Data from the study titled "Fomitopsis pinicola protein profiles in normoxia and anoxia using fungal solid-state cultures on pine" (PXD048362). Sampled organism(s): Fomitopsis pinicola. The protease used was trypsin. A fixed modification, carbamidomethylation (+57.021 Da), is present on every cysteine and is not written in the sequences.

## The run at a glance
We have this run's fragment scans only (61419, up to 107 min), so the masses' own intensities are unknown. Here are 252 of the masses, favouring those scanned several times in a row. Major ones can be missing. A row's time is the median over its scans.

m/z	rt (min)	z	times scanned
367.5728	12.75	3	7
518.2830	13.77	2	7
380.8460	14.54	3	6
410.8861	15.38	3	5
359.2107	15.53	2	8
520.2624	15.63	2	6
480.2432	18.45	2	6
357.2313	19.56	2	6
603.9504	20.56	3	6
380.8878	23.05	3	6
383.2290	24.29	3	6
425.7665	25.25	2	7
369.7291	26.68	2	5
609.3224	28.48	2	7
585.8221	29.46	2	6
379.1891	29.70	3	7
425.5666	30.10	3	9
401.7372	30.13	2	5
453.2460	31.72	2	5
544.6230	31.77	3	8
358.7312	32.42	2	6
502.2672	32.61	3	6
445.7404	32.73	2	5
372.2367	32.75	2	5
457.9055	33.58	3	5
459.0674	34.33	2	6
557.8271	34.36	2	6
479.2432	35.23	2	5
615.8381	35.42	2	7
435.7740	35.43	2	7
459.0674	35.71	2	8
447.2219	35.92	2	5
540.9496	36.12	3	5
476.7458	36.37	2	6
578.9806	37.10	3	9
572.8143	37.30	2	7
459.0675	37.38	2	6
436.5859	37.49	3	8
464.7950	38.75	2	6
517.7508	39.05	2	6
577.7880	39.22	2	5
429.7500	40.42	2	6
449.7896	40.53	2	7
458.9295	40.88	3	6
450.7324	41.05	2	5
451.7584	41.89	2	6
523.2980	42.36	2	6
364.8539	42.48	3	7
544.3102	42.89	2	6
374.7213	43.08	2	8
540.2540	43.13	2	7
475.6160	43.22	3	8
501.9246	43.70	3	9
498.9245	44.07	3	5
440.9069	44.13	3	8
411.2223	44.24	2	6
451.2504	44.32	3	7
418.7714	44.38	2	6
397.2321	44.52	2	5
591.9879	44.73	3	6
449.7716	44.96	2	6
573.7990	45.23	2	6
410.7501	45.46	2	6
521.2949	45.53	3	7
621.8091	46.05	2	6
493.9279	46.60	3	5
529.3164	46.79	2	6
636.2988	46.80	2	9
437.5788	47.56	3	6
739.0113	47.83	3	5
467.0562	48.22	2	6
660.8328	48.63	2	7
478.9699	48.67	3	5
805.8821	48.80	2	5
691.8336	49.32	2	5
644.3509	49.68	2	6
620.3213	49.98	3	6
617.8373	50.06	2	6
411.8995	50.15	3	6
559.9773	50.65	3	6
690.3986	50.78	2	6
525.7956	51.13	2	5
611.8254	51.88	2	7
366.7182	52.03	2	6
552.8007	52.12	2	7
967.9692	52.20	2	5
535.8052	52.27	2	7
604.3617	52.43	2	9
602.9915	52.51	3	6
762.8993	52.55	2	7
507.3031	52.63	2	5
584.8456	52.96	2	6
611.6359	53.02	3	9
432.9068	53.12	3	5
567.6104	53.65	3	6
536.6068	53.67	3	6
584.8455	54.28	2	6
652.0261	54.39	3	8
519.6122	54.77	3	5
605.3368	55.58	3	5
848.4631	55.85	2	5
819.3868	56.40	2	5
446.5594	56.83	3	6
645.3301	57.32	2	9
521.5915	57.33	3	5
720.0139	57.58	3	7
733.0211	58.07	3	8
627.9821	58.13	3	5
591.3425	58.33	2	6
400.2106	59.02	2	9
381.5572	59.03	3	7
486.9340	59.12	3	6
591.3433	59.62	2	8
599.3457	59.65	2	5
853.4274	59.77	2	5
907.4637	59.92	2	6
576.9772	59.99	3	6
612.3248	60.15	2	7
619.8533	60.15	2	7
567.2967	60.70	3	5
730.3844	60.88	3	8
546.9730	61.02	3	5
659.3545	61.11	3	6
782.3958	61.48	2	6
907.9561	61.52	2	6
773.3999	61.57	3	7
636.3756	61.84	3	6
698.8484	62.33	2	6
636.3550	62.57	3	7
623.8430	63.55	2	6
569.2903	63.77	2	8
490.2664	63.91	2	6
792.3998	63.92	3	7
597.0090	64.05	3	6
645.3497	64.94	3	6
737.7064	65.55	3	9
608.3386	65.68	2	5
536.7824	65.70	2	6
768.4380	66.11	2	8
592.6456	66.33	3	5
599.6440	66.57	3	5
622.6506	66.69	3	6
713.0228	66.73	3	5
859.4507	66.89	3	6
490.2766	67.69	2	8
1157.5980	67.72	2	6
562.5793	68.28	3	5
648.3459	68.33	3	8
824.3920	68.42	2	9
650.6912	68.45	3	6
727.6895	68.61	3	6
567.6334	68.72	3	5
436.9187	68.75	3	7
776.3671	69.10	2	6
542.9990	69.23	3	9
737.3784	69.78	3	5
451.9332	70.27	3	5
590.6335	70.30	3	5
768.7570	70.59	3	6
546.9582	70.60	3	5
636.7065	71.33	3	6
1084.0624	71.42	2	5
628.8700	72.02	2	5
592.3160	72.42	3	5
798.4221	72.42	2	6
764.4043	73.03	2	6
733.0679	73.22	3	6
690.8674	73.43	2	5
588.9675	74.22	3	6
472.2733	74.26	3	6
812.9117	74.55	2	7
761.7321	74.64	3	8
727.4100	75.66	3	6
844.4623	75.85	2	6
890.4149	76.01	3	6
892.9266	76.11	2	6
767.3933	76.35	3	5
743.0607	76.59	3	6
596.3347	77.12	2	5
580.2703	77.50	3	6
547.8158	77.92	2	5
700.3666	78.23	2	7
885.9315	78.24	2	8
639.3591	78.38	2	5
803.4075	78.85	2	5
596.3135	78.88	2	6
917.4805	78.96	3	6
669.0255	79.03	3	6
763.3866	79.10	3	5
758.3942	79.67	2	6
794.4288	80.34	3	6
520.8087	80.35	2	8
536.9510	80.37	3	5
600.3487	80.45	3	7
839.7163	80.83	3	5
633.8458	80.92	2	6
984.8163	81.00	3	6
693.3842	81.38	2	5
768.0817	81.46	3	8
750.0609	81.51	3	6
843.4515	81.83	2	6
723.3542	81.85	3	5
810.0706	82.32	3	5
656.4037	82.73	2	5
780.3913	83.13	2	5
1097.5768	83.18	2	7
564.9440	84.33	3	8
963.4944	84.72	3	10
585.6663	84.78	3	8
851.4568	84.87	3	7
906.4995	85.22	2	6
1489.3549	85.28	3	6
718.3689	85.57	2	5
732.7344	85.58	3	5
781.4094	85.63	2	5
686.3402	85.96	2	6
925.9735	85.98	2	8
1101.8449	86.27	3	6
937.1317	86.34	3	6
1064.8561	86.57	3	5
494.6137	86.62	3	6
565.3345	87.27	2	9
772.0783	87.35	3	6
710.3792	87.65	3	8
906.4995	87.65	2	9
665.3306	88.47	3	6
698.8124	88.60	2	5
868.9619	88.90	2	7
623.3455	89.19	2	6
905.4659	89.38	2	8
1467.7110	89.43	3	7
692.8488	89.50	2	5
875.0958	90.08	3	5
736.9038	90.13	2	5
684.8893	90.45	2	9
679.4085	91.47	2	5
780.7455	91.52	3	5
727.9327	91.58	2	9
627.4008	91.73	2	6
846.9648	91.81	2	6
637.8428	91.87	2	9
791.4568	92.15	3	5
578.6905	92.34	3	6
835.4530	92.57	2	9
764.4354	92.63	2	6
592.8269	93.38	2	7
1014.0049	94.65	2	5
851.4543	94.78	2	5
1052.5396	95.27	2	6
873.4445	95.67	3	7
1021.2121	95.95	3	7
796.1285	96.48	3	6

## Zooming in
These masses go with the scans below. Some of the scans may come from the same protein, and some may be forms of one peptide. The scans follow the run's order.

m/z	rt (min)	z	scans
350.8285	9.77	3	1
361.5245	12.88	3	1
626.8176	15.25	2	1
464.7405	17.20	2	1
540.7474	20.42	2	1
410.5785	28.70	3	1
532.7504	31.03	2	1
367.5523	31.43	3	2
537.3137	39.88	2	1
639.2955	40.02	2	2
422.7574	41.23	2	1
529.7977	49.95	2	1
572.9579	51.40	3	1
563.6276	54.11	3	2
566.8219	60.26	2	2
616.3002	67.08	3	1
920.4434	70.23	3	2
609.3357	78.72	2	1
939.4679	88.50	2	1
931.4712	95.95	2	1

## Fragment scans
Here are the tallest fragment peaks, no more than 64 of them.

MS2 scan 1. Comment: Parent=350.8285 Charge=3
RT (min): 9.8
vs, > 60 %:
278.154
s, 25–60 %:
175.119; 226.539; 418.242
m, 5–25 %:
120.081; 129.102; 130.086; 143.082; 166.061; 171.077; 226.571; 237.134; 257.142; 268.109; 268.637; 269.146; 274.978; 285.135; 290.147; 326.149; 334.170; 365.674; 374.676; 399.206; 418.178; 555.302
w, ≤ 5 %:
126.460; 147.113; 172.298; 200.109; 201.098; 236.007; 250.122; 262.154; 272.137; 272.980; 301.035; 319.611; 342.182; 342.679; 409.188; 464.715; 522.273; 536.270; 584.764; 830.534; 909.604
Fragment assignments:
m/z 175.119: y1 +R
m/z 262.154: y2 +S
m/z 399.206: y3 +H
m/z 200.109: y3++
m/z 536.270: y4 +H
m/z 268.637: y4++
m/z 326.149: y5++ +D
m/z 374.676: y6++ +P
m/z 250.122: y6+++
m/z 365.674: y6-H2O++
m/z 409.188: y7-H2O++
Peptide matches:
* NTSPDHHSR	99%

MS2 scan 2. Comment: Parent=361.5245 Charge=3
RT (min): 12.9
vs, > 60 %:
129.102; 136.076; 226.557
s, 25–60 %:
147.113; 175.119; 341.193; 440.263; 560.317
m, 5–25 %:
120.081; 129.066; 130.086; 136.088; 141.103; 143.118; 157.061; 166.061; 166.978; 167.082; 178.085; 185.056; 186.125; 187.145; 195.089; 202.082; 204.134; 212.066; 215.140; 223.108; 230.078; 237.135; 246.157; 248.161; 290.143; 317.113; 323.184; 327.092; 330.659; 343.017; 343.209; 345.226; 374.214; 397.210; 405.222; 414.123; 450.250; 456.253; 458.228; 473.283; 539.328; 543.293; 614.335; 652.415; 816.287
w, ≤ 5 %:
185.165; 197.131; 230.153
Fragment assignments:
m/z 147.113: y1 +K
m/z 204.134: y2 +G
m/z 341.193: y3 +H
m/z 440.263: y4 +V
m/z 539.328: y5 +V
m/z 652.415: y6 +L
m/z 202.082: b2 +SN
m/z 317.113: b3 +D
m/z 129.102: y1-H2O
m/z 130.086: y1-NH3
m/z 186.125: y2-H2O
m/z 323.184: y3-H2O
m/z 185.056: b2-NH3
m/z 414.123: b4-NH3
Peptide matches:
* SNDNLVVHGK	99%

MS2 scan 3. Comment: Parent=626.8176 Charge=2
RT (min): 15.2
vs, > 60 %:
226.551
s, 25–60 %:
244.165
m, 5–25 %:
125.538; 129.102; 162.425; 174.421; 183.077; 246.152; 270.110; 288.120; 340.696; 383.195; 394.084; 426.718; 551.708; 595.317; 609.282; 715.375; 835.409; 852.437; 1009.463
Fragment assignments:
m/z 244.165: y2 +PK
m/z 715.375: y6
m/z 852.437: y7 +H
m/z 426.718: y7++
m/z 288.120: b3 +(+42.01)-SAS
m/z 1009.463: b9
m/z 129.102: y1-H2O
m/z 835.409: y7-NH3
m/z 183.077: b2-H2O
m/z 270.110: b3-H2O
m/z 383.195: b4-H2O
Peptide matches:
* (+42.01)-SASLHTQNQPK	90%

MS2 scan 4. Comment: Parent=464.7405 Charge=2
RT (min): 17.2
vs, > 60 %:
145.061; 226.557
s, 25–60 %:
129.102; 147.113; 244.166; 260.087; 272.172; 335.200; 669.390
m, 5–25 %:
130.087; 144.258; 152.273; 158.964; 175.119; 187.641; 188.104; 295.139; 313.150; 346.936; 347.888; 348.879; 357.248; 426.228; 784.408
Fragment assignments:
m/z 147.113: y1 +K
m/z 244.166: y2 +P
m/z 357.248: y3 +L
m/z 669.390: y6 +PSQ
m/z 335.200: y6++
m/z 784.408: y7 +D
m/z 145.061: b2 +SG
m/z 260.087: b3 +D
m/z 129.102: y1-H2O
m/z 130.087: y1-NH3
m/z 295.139: internal-PSQ-H2O
m/z 313.150: internal-PSQ
Peptide matches:
* SGDPSQLPK	99%

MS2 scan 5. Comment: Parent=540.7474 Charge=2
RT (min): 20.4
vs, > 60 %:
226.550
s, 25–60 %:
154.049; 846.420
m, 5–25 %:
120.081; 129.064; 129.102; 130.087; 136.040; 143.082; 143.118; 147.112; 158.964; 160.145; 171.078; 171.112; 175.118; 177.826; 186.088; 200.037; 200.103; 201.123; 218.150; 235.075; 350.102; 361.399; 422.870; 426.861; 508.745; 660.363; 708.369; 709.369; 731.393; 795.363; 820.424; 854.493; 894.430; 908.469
Fragment assignments:
m/z 147.112: y1 +K
m/z 218.150: y2 +A
m/z 660.363: y6
m/z 731.393: y7 +A
m/z 846.420: y8 +D
m/z 235.075: b2 +SM(+15.99)
m/z 350.102: b3 +D
m/z 129.102: y1-H2O
m/z 130.087: y1-NH3
m/z 201.123: y2-NH3
m/z 171.078: b2-CH4SO
m/z 508.745: parent-CH4SO++
Peptide matches:
* SM(+15.99)DAAEELAK	99%

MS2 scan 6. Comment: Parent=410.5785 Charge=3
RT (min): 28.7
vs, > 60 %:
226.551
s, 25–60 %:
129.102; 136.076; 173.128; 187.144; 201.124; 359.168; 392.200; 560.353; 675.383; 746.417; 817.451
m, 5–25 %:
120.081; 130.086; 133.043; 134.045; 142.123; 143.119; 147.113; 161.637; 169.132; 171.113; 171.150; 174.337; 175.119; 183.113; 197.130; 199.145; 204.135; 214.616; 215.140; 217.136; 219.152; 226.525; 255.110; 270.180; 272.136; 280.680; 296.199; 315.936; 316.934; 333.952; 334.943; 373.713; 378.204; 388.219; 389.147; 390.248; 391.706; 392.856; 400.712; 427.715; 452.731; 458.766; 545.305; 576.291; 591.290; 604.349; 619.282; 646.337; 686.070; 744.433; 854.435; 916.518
Fragment assignments:
m/z 175.119: y1 +R
m/z 390.248: y3 +SK
m/z 560.353: y5 +GL
m/z 280.680: y5++
m/z 675.383: y6 +D
m/z 746.417: y7 +A
m/z 373.713: y7++
m/z 817.451: y8 +A
m/z 916.518: y9 +V
m/z 458.766: y9++
m/z 215.140: b2 +IT
m/z 197.130: b2-H2O
m/z 296.199: b3-H2O
m/z 187.144: a2
m/z 270.180: internal-VVA
Peptide matches:
* ITVVAADGLSKR	99%

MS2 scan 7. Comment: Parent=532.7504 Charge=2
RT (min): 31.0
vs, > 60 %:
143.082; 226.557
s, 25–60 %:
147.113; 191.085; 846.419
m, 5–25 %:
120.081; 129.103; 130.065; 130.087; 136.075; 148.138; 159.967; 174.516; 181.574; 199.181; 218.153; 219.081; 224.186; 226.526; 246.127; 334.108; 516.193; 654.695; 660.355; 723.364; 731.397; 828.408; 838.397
Compared with scan 5, the neutral mass is about 15.99 Da lighter. Shared peaks include that scan's y1, y2, y6, y7 and y8. Moved by the same mass: that scan's b2 to 219.081, b3 to 334.108.
Fragment assignments:
m/z 147.113: y1 +K
m/z 218.153: y2 +A
m/z 660.355: y6
m/z 731.397: y7 +A
m/z 846.419: y8 +D
m/z 219.081: b2 +SM
m/z 334.108: b3 +D
m/z 129.103: y1-H2O
m/z 130.087: y1-NH3
m/z 828.408: y8-H2O
m/z 191.085: a2
Peptide matches:
* SMDAAEELAK	99%

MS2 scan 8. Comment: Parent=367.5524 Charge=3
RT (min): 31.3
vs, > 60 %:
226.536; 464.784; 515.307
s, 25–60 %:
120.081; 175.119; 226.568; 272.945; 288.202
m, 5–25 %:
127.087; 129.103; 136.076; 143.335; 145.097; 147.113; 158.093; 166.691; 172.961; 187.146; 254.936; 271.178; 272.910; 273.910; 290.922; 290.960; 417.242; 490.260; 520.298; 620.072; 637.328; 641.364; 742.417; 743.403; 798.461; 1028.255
Fragment assignments: none
Peptide matches: unidentified

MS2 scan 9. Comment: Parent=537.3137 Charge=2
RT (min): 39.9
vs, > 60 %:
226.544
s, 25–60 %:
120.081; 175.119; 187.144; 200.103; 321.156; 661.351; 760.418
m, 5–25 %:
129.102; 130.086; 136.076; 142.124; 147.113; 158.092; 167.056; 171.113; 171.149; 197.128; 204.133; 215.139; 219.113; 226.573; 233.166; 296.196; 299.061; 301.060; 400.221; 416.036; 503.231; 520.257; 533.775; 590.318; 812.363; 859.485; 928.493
Compared with scan 6, the neutral mass is about 156.10 Da lighter. Recurring here: that scan's b2. Shifted by that mass: scan 6's y7 to 590.318 (y6 here), y8 to 661.351 (y7 here), y9 to 760.418 (y8 here).
Fragment assignments:
m/z 147.113: y1 +K
m/z 590.318: y6
m/z 661.351: y7 +A
m/z 760.418: y8 +V
m/z 859.485: y9 +V
m/z 215.139: b2 +IT
m/z 129.102: y1-H2O
m/z 130.086: y1-NH3
m/z 197.128: b2-H2O
m/z 296.196: b3-H2O
m/z 187.144: a2
Peptide matches:
* ITVVAADGLSK	99%

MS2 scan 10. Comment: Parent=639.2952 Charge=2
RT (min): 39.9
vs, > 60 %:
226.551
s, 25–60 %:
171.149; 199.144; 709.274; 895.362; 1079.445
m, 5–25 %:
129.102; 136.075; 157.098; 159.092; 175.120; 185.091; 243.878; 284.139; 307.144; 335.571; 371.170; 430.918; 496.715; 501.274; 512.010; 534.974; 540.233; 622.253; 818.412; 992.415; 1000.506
Fragment assignments:
m/z 307.144: y2 +CK
m/z 622.253: y5 +AED
m/z 709.274: y6 +S
m/z 895.362: y7 +W
m/z 992.415: y8 +P
m/z 496.715: y8++
m/z 1079.445: y9 +S
m/z 540.233: y9++
m/z 199.144: b2 +VV
m/z 129.102: y1-H2O
m/z 171.149: a2
m/z 157.098: internal-SP-CO
m/z 185.091: internal-SP
m/z 284.139: internal-PW
m/z 371.170: internal-SPW
m/z 159.092: imm. W
Peptide matches:
* VVSPWSAEDCK	99%

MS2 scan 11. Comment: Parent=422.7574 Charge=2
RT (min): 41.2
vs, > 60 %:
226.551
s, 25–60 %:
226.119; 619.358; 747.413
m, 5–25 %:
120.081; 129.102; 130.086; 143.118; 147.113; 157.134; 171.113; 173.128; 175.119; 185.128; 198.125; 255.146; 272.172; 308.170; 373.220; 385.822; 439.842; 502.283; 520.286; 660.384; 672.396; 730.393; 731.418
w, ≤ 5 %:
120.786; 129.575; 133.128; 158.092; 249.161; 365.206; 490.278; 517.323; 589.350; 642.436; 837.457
Fragment assignments:
m/z 175.119: y1 +R
m/z 490.278: y4 +MLA
m/z 589.350: y5 +V
m/z 660.384: y6 +A
m/z 731.418: y7 +A
m/z 185.128: b2 +LA
m/z 158.092: y1-NH3
m/z 157.134: a2
Peptide matches:
* LAAVMLAR	99%

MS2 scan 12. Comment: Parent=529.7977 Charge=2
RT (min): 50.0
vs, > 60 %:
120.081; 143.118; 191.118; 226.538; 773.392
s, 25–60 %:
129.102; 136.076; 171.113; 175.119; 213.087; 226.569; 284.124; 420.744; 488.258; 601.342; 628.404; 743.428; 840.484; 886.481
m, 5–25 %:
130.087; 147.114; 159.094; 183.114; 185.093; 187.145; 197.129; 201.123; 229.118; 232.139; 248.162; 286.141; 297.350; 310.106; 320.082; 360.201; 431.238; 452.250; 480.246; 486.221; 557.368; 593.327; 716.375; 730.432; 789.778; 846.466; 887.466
Fragment assignments:
m/z 147.114: y1 +K
m/z 248.162: y2 +T
m/z 557.368: y5 +PVI
m/z 628.404: y6 +A
m/z 743.428: y7 +D
m/z 840.484: y8 +P
m/z 420.744: y8++
m/z 129.102: y1-H2O
m/z 130.087: y1-NH3
m/z 191.118: a2
m/z 284.124: internal-PDA
m/z 480.246: internal-PDAPV
m/z 593.327: internal-PDAPVI
m/z 120.081: imm. F
Peptide matches:
* AFPDAPVITK	99%

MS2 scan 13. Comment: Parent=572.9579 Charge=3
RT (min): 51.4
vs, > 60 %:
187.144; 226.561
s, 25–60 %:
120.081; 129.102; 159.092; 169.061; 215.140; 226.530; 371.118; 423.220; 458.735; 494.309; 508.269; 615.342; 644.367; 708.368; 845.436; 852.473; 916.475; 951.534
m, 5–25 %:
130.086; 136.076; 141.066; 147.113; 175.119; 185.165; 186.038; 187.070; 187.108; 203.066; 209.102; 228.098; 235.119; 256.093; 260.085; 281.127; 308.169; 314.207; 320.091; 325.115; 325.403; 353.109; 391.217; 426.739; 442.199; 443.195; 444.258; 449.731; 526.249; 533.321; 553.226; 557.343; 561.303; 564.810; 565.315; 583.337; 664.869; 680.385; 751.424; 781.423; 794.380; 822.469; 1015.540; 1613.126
Fragment assignments:
m/z 175.119: y1 +R
m/z 708.368: y6
m/z 845.436: y7 +H
m/z 423.220: y7++
m/z 916.475: y8 +A
m/z 458.735: y8++
m/z 1015.540: y9 +V
m/z 508.269: y9++
m/z 564.810: y10++ +I
m/z 615.342: y11++ +T
m/z 664.869: y12++ +V
m/z 187.070: b2 +EG
m/z 444.258: y4-CH4SO
m/z 557.343: y5-CH4SO
m/z 644.367: y6-CH4SO
m/z 391.217: y7-CH4SO++
m/z 852.473: y8-CH4SO
m/z 426.739: y8-CH4SO++
m/z 449.731: y8-H2O++
m/z 951.534: y9-CH4SO
m/z 583.337: y11-CH4SO++
m/z 169.061: b2-H2O
m/z 256.093: b3-H2O
m/z 371.118: b4-H2O
m/z 260.085: internal-GSD
m/z 308.169: internal-VAH
m/z 314.207: internal-VTI
m/z 565.315: y10++ 13C
Peptide matches:
* EGSDVTIVAHSLM(+15.99)VSR	99%

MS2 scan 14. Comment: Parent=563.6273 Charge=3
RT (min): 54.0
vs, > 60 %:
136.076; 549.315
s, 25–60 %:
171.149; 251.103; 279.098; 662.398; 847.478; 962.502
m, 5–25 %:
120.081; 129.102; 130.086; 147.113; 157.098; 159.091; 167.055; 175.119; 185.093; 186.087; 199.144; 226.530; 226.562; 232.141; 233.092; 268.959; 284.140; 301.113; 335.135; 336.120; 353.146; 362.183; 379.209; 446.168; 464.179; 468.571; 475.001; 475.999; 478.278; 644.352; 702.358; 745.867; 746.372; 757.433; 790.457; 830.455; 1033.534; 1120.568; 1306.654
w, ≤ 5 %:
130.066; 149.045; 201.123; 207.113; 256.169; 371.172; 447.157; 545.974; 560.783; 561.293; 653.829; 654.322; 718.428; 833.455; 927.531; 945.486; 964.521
Against scan 10, this peptide measures about 411.28 Da heavier. Shared peaks include that scan's b2. Shifted by that mass, divided by the ion's charge: scan 10's y2 to 718.428 (y6 here), y5 to 1033.534 (y9 here), y6 to 1120.568 (y10 here), y7 to 1306.654 (y11 here), y8++ to 702.358 (y12++ here).
Fragment assignments:
m/z 147.113: y1 +K
m/z 718.428: y6
m/z 833.455: y7 +D
m/z 962.502: y8 +E
m/z 1033.534: y9 +A
m/z 1120.568: y10 +S
m/z 560.783: y10++
m/z 1306.654: y11 +W
m/z 653.829: y11++
m/z 702.358: y12++ +P
m/z 468.571: y12+++
m/z 745.867: y13++ +S
m/z 199.144: b2 +VV
m/z 129.102: y1-H2O
m/z 130.086: y1-NH3
m/z 945.486: y8-NH3
m/z 171.149: a2
m/z 371.172: internal-SPW
m/z 159.091: imm. W
m/z 746.372: y13++ 13C
Peptide matches:
* VVSPWSAEDCKGLLK	99%
Likely co-fragmented peptide: YDGQIAVFGR (2+, m/z 563.29): y1 175.119, y2 232.141, b2 279.098, b3 336.120, y3 379.209, b4 464.179, y4 478.278, y5 549.315, y6 662.398, y7 790.457, y8 847.478

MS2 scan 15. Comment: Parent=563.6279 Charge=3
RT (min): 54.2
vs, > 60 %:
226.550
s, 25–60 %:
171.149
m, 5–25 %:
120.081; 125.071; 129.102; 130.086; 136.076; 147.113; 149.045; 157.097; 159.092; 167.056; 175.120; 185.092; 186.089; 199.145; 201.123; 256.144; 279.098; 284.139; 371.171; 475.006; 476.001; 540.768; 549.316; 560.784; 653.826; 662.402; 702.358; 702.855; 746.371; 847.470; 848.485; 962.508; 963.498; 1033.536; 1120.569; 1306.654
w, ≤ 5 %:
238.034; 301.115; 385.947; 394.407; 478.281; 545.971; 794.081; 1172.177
The same precursor as scan 14 and at about the same time. Shared peaks include that scan's y1, y8, y9, y10, y10++, y11, y11++ and y12++.
Fragment assignments:
m/z 147.113: y1 +K
m/z 962.508: y8
m/z 1033.536: y9 +A
m/z 1120.569: y10 +S
m/z 560.784: y10++
m/z 1306.654: y11 +W
m/z 653.826: y11++
m/z 702.358: y12++ +P
m/z 199.145: b2 +VV
m/z 129.102: y1-H2O
m/z 130.086: y1-NH3
m/z 171.149: a2
m/z 371.171: internal-SPW
m/z 159.092: imm. W
m/z 702.855: y12++ 13C
Peptide matches:
* VVSPWSAEDCKGLLK	98%

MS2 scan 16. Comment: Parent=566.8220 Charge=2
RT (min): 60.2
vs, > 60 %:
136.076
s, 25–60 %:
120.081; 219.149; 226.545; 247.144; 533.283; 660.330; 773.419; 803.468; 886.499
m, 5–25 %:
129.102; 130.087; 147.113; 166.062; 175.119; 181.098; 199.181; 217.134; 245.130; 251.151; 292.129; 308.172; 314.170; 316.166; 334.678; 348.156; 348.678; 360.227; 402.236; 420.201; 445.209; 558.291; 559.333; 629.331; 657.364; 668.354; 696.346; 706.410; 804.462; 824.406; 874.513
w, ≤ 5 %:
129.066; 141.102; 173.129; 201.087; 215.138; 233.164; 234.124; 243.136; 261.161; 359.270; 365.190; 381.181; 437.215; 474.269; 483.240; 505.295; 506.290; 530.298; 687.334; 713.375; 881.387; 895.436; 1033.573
Fragment assignments:
m/z 175.119: y1 +R
m/z 474.269: y4 +EVA
m/z 660.330: y6 +GE
m/z 773.419: y7 +I
m/z 886.499: y8 +I
m/z 1033.573: y9 +F
m/z 247.144: b2 +VF
m/z 360.227: b3 +I
m/z 219.149: a2
m/z 120.081: imm. F
Peptide matches:
* VFIIGEEVAR	99%
Likely co-fragmented peptide: IHGGPAYQAPFAELVK (3+, m/z 566.64): y1 147.113, b2 251.151, b3 308.172, b6 533.283, b7 696.346, y6 706.410, y7 803.468, b8 824.406

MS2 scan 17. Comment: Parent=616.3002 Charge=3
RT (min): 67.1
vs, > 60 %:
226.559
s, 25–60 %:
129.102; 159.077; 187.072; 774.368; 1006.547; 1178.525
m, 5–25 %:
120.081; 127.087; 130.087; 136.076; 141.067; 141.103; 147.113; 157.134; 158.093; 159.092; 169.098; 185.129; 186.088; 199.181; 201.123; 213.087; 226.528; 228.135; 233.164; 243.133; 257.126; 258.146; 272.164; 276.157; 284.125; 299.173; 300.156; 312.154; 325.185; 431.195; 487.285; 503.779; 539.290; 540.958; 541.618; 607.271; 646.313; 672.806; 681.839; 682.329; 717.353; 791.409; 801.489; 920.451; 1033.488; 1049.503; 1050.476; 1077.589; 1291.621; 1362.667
Fragment assignments:
m/z 147.113: y1 +K
m/z 276.157: y2 +E
m/z 791.409: y6
m/z 920.451: y7 +E
m/z 1049.503: y8 +E
m/z 1178.525: y9 +E
m/z 1291.621: y10 +L
m/z 646.313: y10++
m/z 1362.667: y11 +A
m/z 681.839: y11++
m/z 717.353: y12++ +A
m/z 774.368: y13++ +N
m/z 187.072: b2 +DA
m/z 300.156: b3 +L
m/z 129.102: y1-H2O
m/z 130.087: y1-NH3
m/z 258.146: y2-H2O
m/z 159.077: a2
m/z 272.164: a3
m/z 257.126: internal-NAA
m/z 299.173: internal-ALN
Peptide matches:
* DALNAALEEEMLRDEK	99%

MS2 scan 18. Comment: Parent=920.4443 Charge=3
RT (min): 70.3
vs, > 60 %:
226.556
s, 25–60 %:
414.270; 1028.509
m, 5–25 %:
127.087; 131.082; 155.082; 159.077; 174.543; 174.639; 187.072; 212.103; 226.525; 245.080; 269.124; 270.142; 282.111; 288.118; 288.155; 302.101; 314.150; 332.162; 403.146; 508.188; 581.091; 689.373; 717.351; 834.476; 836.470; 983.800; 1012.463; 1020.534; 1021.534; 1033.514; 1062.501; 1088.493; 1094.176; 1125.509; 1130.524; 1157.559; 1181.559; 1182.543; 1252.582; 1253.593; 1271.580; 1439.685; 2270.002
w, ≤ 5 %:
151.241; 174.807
Fragment assignments:
m/z 414.270: y4
m/z 834.476: y8
m/z 155.082: b2 +GP
m/z 269.124: b3 +N
m/z 127.087: a2
Peptide matches:
* GPNGAASGVGAQHSQDYAAWYGSIPGLK	60%

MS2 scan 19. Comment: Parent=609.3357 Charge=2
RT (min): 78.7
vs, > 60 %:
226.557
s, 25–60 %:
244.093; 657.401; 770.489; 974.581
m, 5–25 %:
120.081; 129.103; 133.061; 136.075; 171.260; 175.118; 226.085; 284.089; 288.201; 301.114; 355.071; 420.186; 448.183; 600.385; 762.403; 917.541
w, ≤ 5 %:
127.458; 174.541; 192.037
Fragment assignments:
m/z 175.118: y1 +R
m/z 288.201: y2 +I
m/z 600.385: y5 +VVN
m/z 657.401: y6 +G
m/z 770.489: y7 +L
m/z 917.541: y8 +F
m/z 974.581: y9 +G
m/z 244.093: b2 +DQ
m/z 301.114: b3 +G
m/z 448.183: b4 +F
m/z 226.085: b2-H2O
m/z 284.089: b3-NH3
m/z 420.186: a4
m/z 120.081: imm. F
Peptide matches:
* DQGFLGVVNIR	99%

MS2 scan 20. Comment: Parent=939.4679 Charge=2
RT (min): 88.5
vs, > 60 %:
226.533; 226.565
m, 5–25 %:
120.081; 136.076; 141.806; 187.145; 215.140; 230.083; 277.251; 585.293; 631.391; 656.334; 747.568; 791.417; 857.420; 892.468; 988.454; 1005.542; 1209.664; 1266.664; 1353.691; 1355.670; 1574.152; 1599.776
Fragment assignments:
m/z 631.391: y5
m/z 791.417: y6 +C
m/z 892.468: y7 +T
m/z 1005.542: y8 +L
m/z 1209.664: y10 +GF
m/z 1266.664: y11 +G
m/z 1353.691: y12 +S
m/z 215.140: b2 +TL
m/z 187.145: a2
m/z 120.081: imm. F
m/z 136.076: imm. Y
Peptide matches:
* TLYM(+15.99)SGGFLTCPIVFR	99%

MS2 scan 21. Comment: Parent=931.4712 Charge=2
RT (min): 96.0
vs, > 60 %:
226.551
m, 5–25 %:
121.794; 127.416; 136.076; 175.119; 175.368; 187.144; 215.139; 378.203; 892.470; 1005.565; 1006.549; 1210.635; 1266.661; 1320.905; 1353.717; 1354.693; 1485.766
Relative to scan 20, the neutral mass is about 15.99 Da lighter. Shared peaks include that scan's b2, y7, y11 and y12.
Fragment assignments:
m/z 175.119: y1 +R
m/z 892.470: y7
m/z 1005.565: y8 +L
m/z 1266.661: y11 +GGF
m/z 1353.717: y12 +S
m/z 215.139: b2 +TL
m/z 378.203: b3 +Y
m/z 187.144: a2
m/z 136.076: imm. Y
Peptide matches:
* TLYMSGGFLTCPIVFR	90%

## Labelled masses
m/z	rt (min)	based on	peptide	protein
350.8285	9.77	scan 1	NTSPDHHSR	NAD-binding protein (S8EBS4)
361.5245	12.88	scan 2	SNDNLVVHGK	E3 ubiquitin-protein ligase (S8E4N7)
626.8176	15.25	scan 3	(+42.01)-SASLHTQNQPK	E3 ubiquitin-protein ligase (S8E4N7)
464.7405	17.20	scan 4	SGDPSQLPK	E3 ubiquitin-protein ligase (S8E4N7)
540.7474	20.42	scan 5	SM(+15.99)DAAEELAK	Pyruvate dehydrogenase E1 component subunit beta (S8EHS1)
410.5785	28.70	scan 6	ITVVAADGLSKR	E3 ubiquitin-protein ligase (S8E4N7)
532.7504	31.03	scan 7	SMDAAEELAK	Pyruvate dehydrogenase E1 component subunit beta (S8EHS1)
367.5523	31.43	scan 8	unknown	-
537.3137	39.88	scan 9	ITVVAADGLSK	E3 ubiquitin-protein ligase (S8E4N7)
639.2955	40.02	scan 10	VVSPWSAEDCK	Pyruvate dehydrogenase E1 component subunit beta (S8EHS1)
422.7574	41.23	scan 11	LAAVMLAR	NAD-binding protein (S8EBS4)
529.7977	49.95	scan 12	AFPDAPVITK	Pyruvate dehydrogenase E1 component subunit beta (S8EHS1)
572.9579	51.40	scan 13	EGSDVTIVAHSLM(+15.99)VSR	Pyruvate dehydrogenase E1 component subunit beta (S8EHS1)
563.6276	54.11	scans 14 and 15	VVSPWSAEDCKGLLK	Pyruvate dehydrogenase E1 component subunit beta (S8EHS1)
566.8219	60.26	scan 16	VFIIGEEVAR	Pyruvate dehydrogenase E1 component subunit beta (S8EHS1)
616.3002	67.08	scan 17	DALNAALEEEMLRDEK	Pyruvate dehydrogenase E1 component subunit beta (S8EHS1)
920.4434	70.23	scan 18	GPNGAASGVGAQHSQDYAAWYGSIPGLK (uncertain)	Pyruvate dehydrogenase E1 component subunit beta (S8EHS1), if the peptide is right
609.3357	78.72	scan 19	DQGFLGVVNIR	E3 ubiquitin-protein ligase (S8E4N7)
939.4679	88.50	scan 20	TLYM(+15.99)SGGFLTCPIVFR	Pyruvate dehydrogenase E1 component subunit beta (S8EHS1)
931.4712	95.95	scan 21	TLYMSGGFLTCPIVFR	Pyruvate dehydrogenase E1 component subunit beta (S8EHS1)

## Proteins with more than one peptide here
- Scans 1 and 11: 2 peptides of NAD-binding protein (FOMPIDRAFT_53559, S8EBS4, Fomitopsis schrenkii). These scans cover residues 145-153 and 192-199 of its 298 residues.
- Scans 2, 3, 4, 6, 9 and 19: 6 peptides of E3 ubiquitin-protein ligase (FOMPIDRAFT_1017735, S8E4N7, Fomitopsis schrenkii). These scans cover residues 2-12, 16-27, 88-98, 128-137 and 815-823 of its 859 residues.
- Scans 5, 7, 10, 12, 13, 14, 15, 16, 17, 20 and 21: 8 peptides of Pyruvate dehydrogenase E1 component subunit beta (FOMPIDRAFT_1046783, S8EHS1, Fomitopsis schrenkii). These scans cover residues 46-71, 139-154, 183-197, 242-267 and 351-360 of its 370 residues. Scan 18 may belong here too.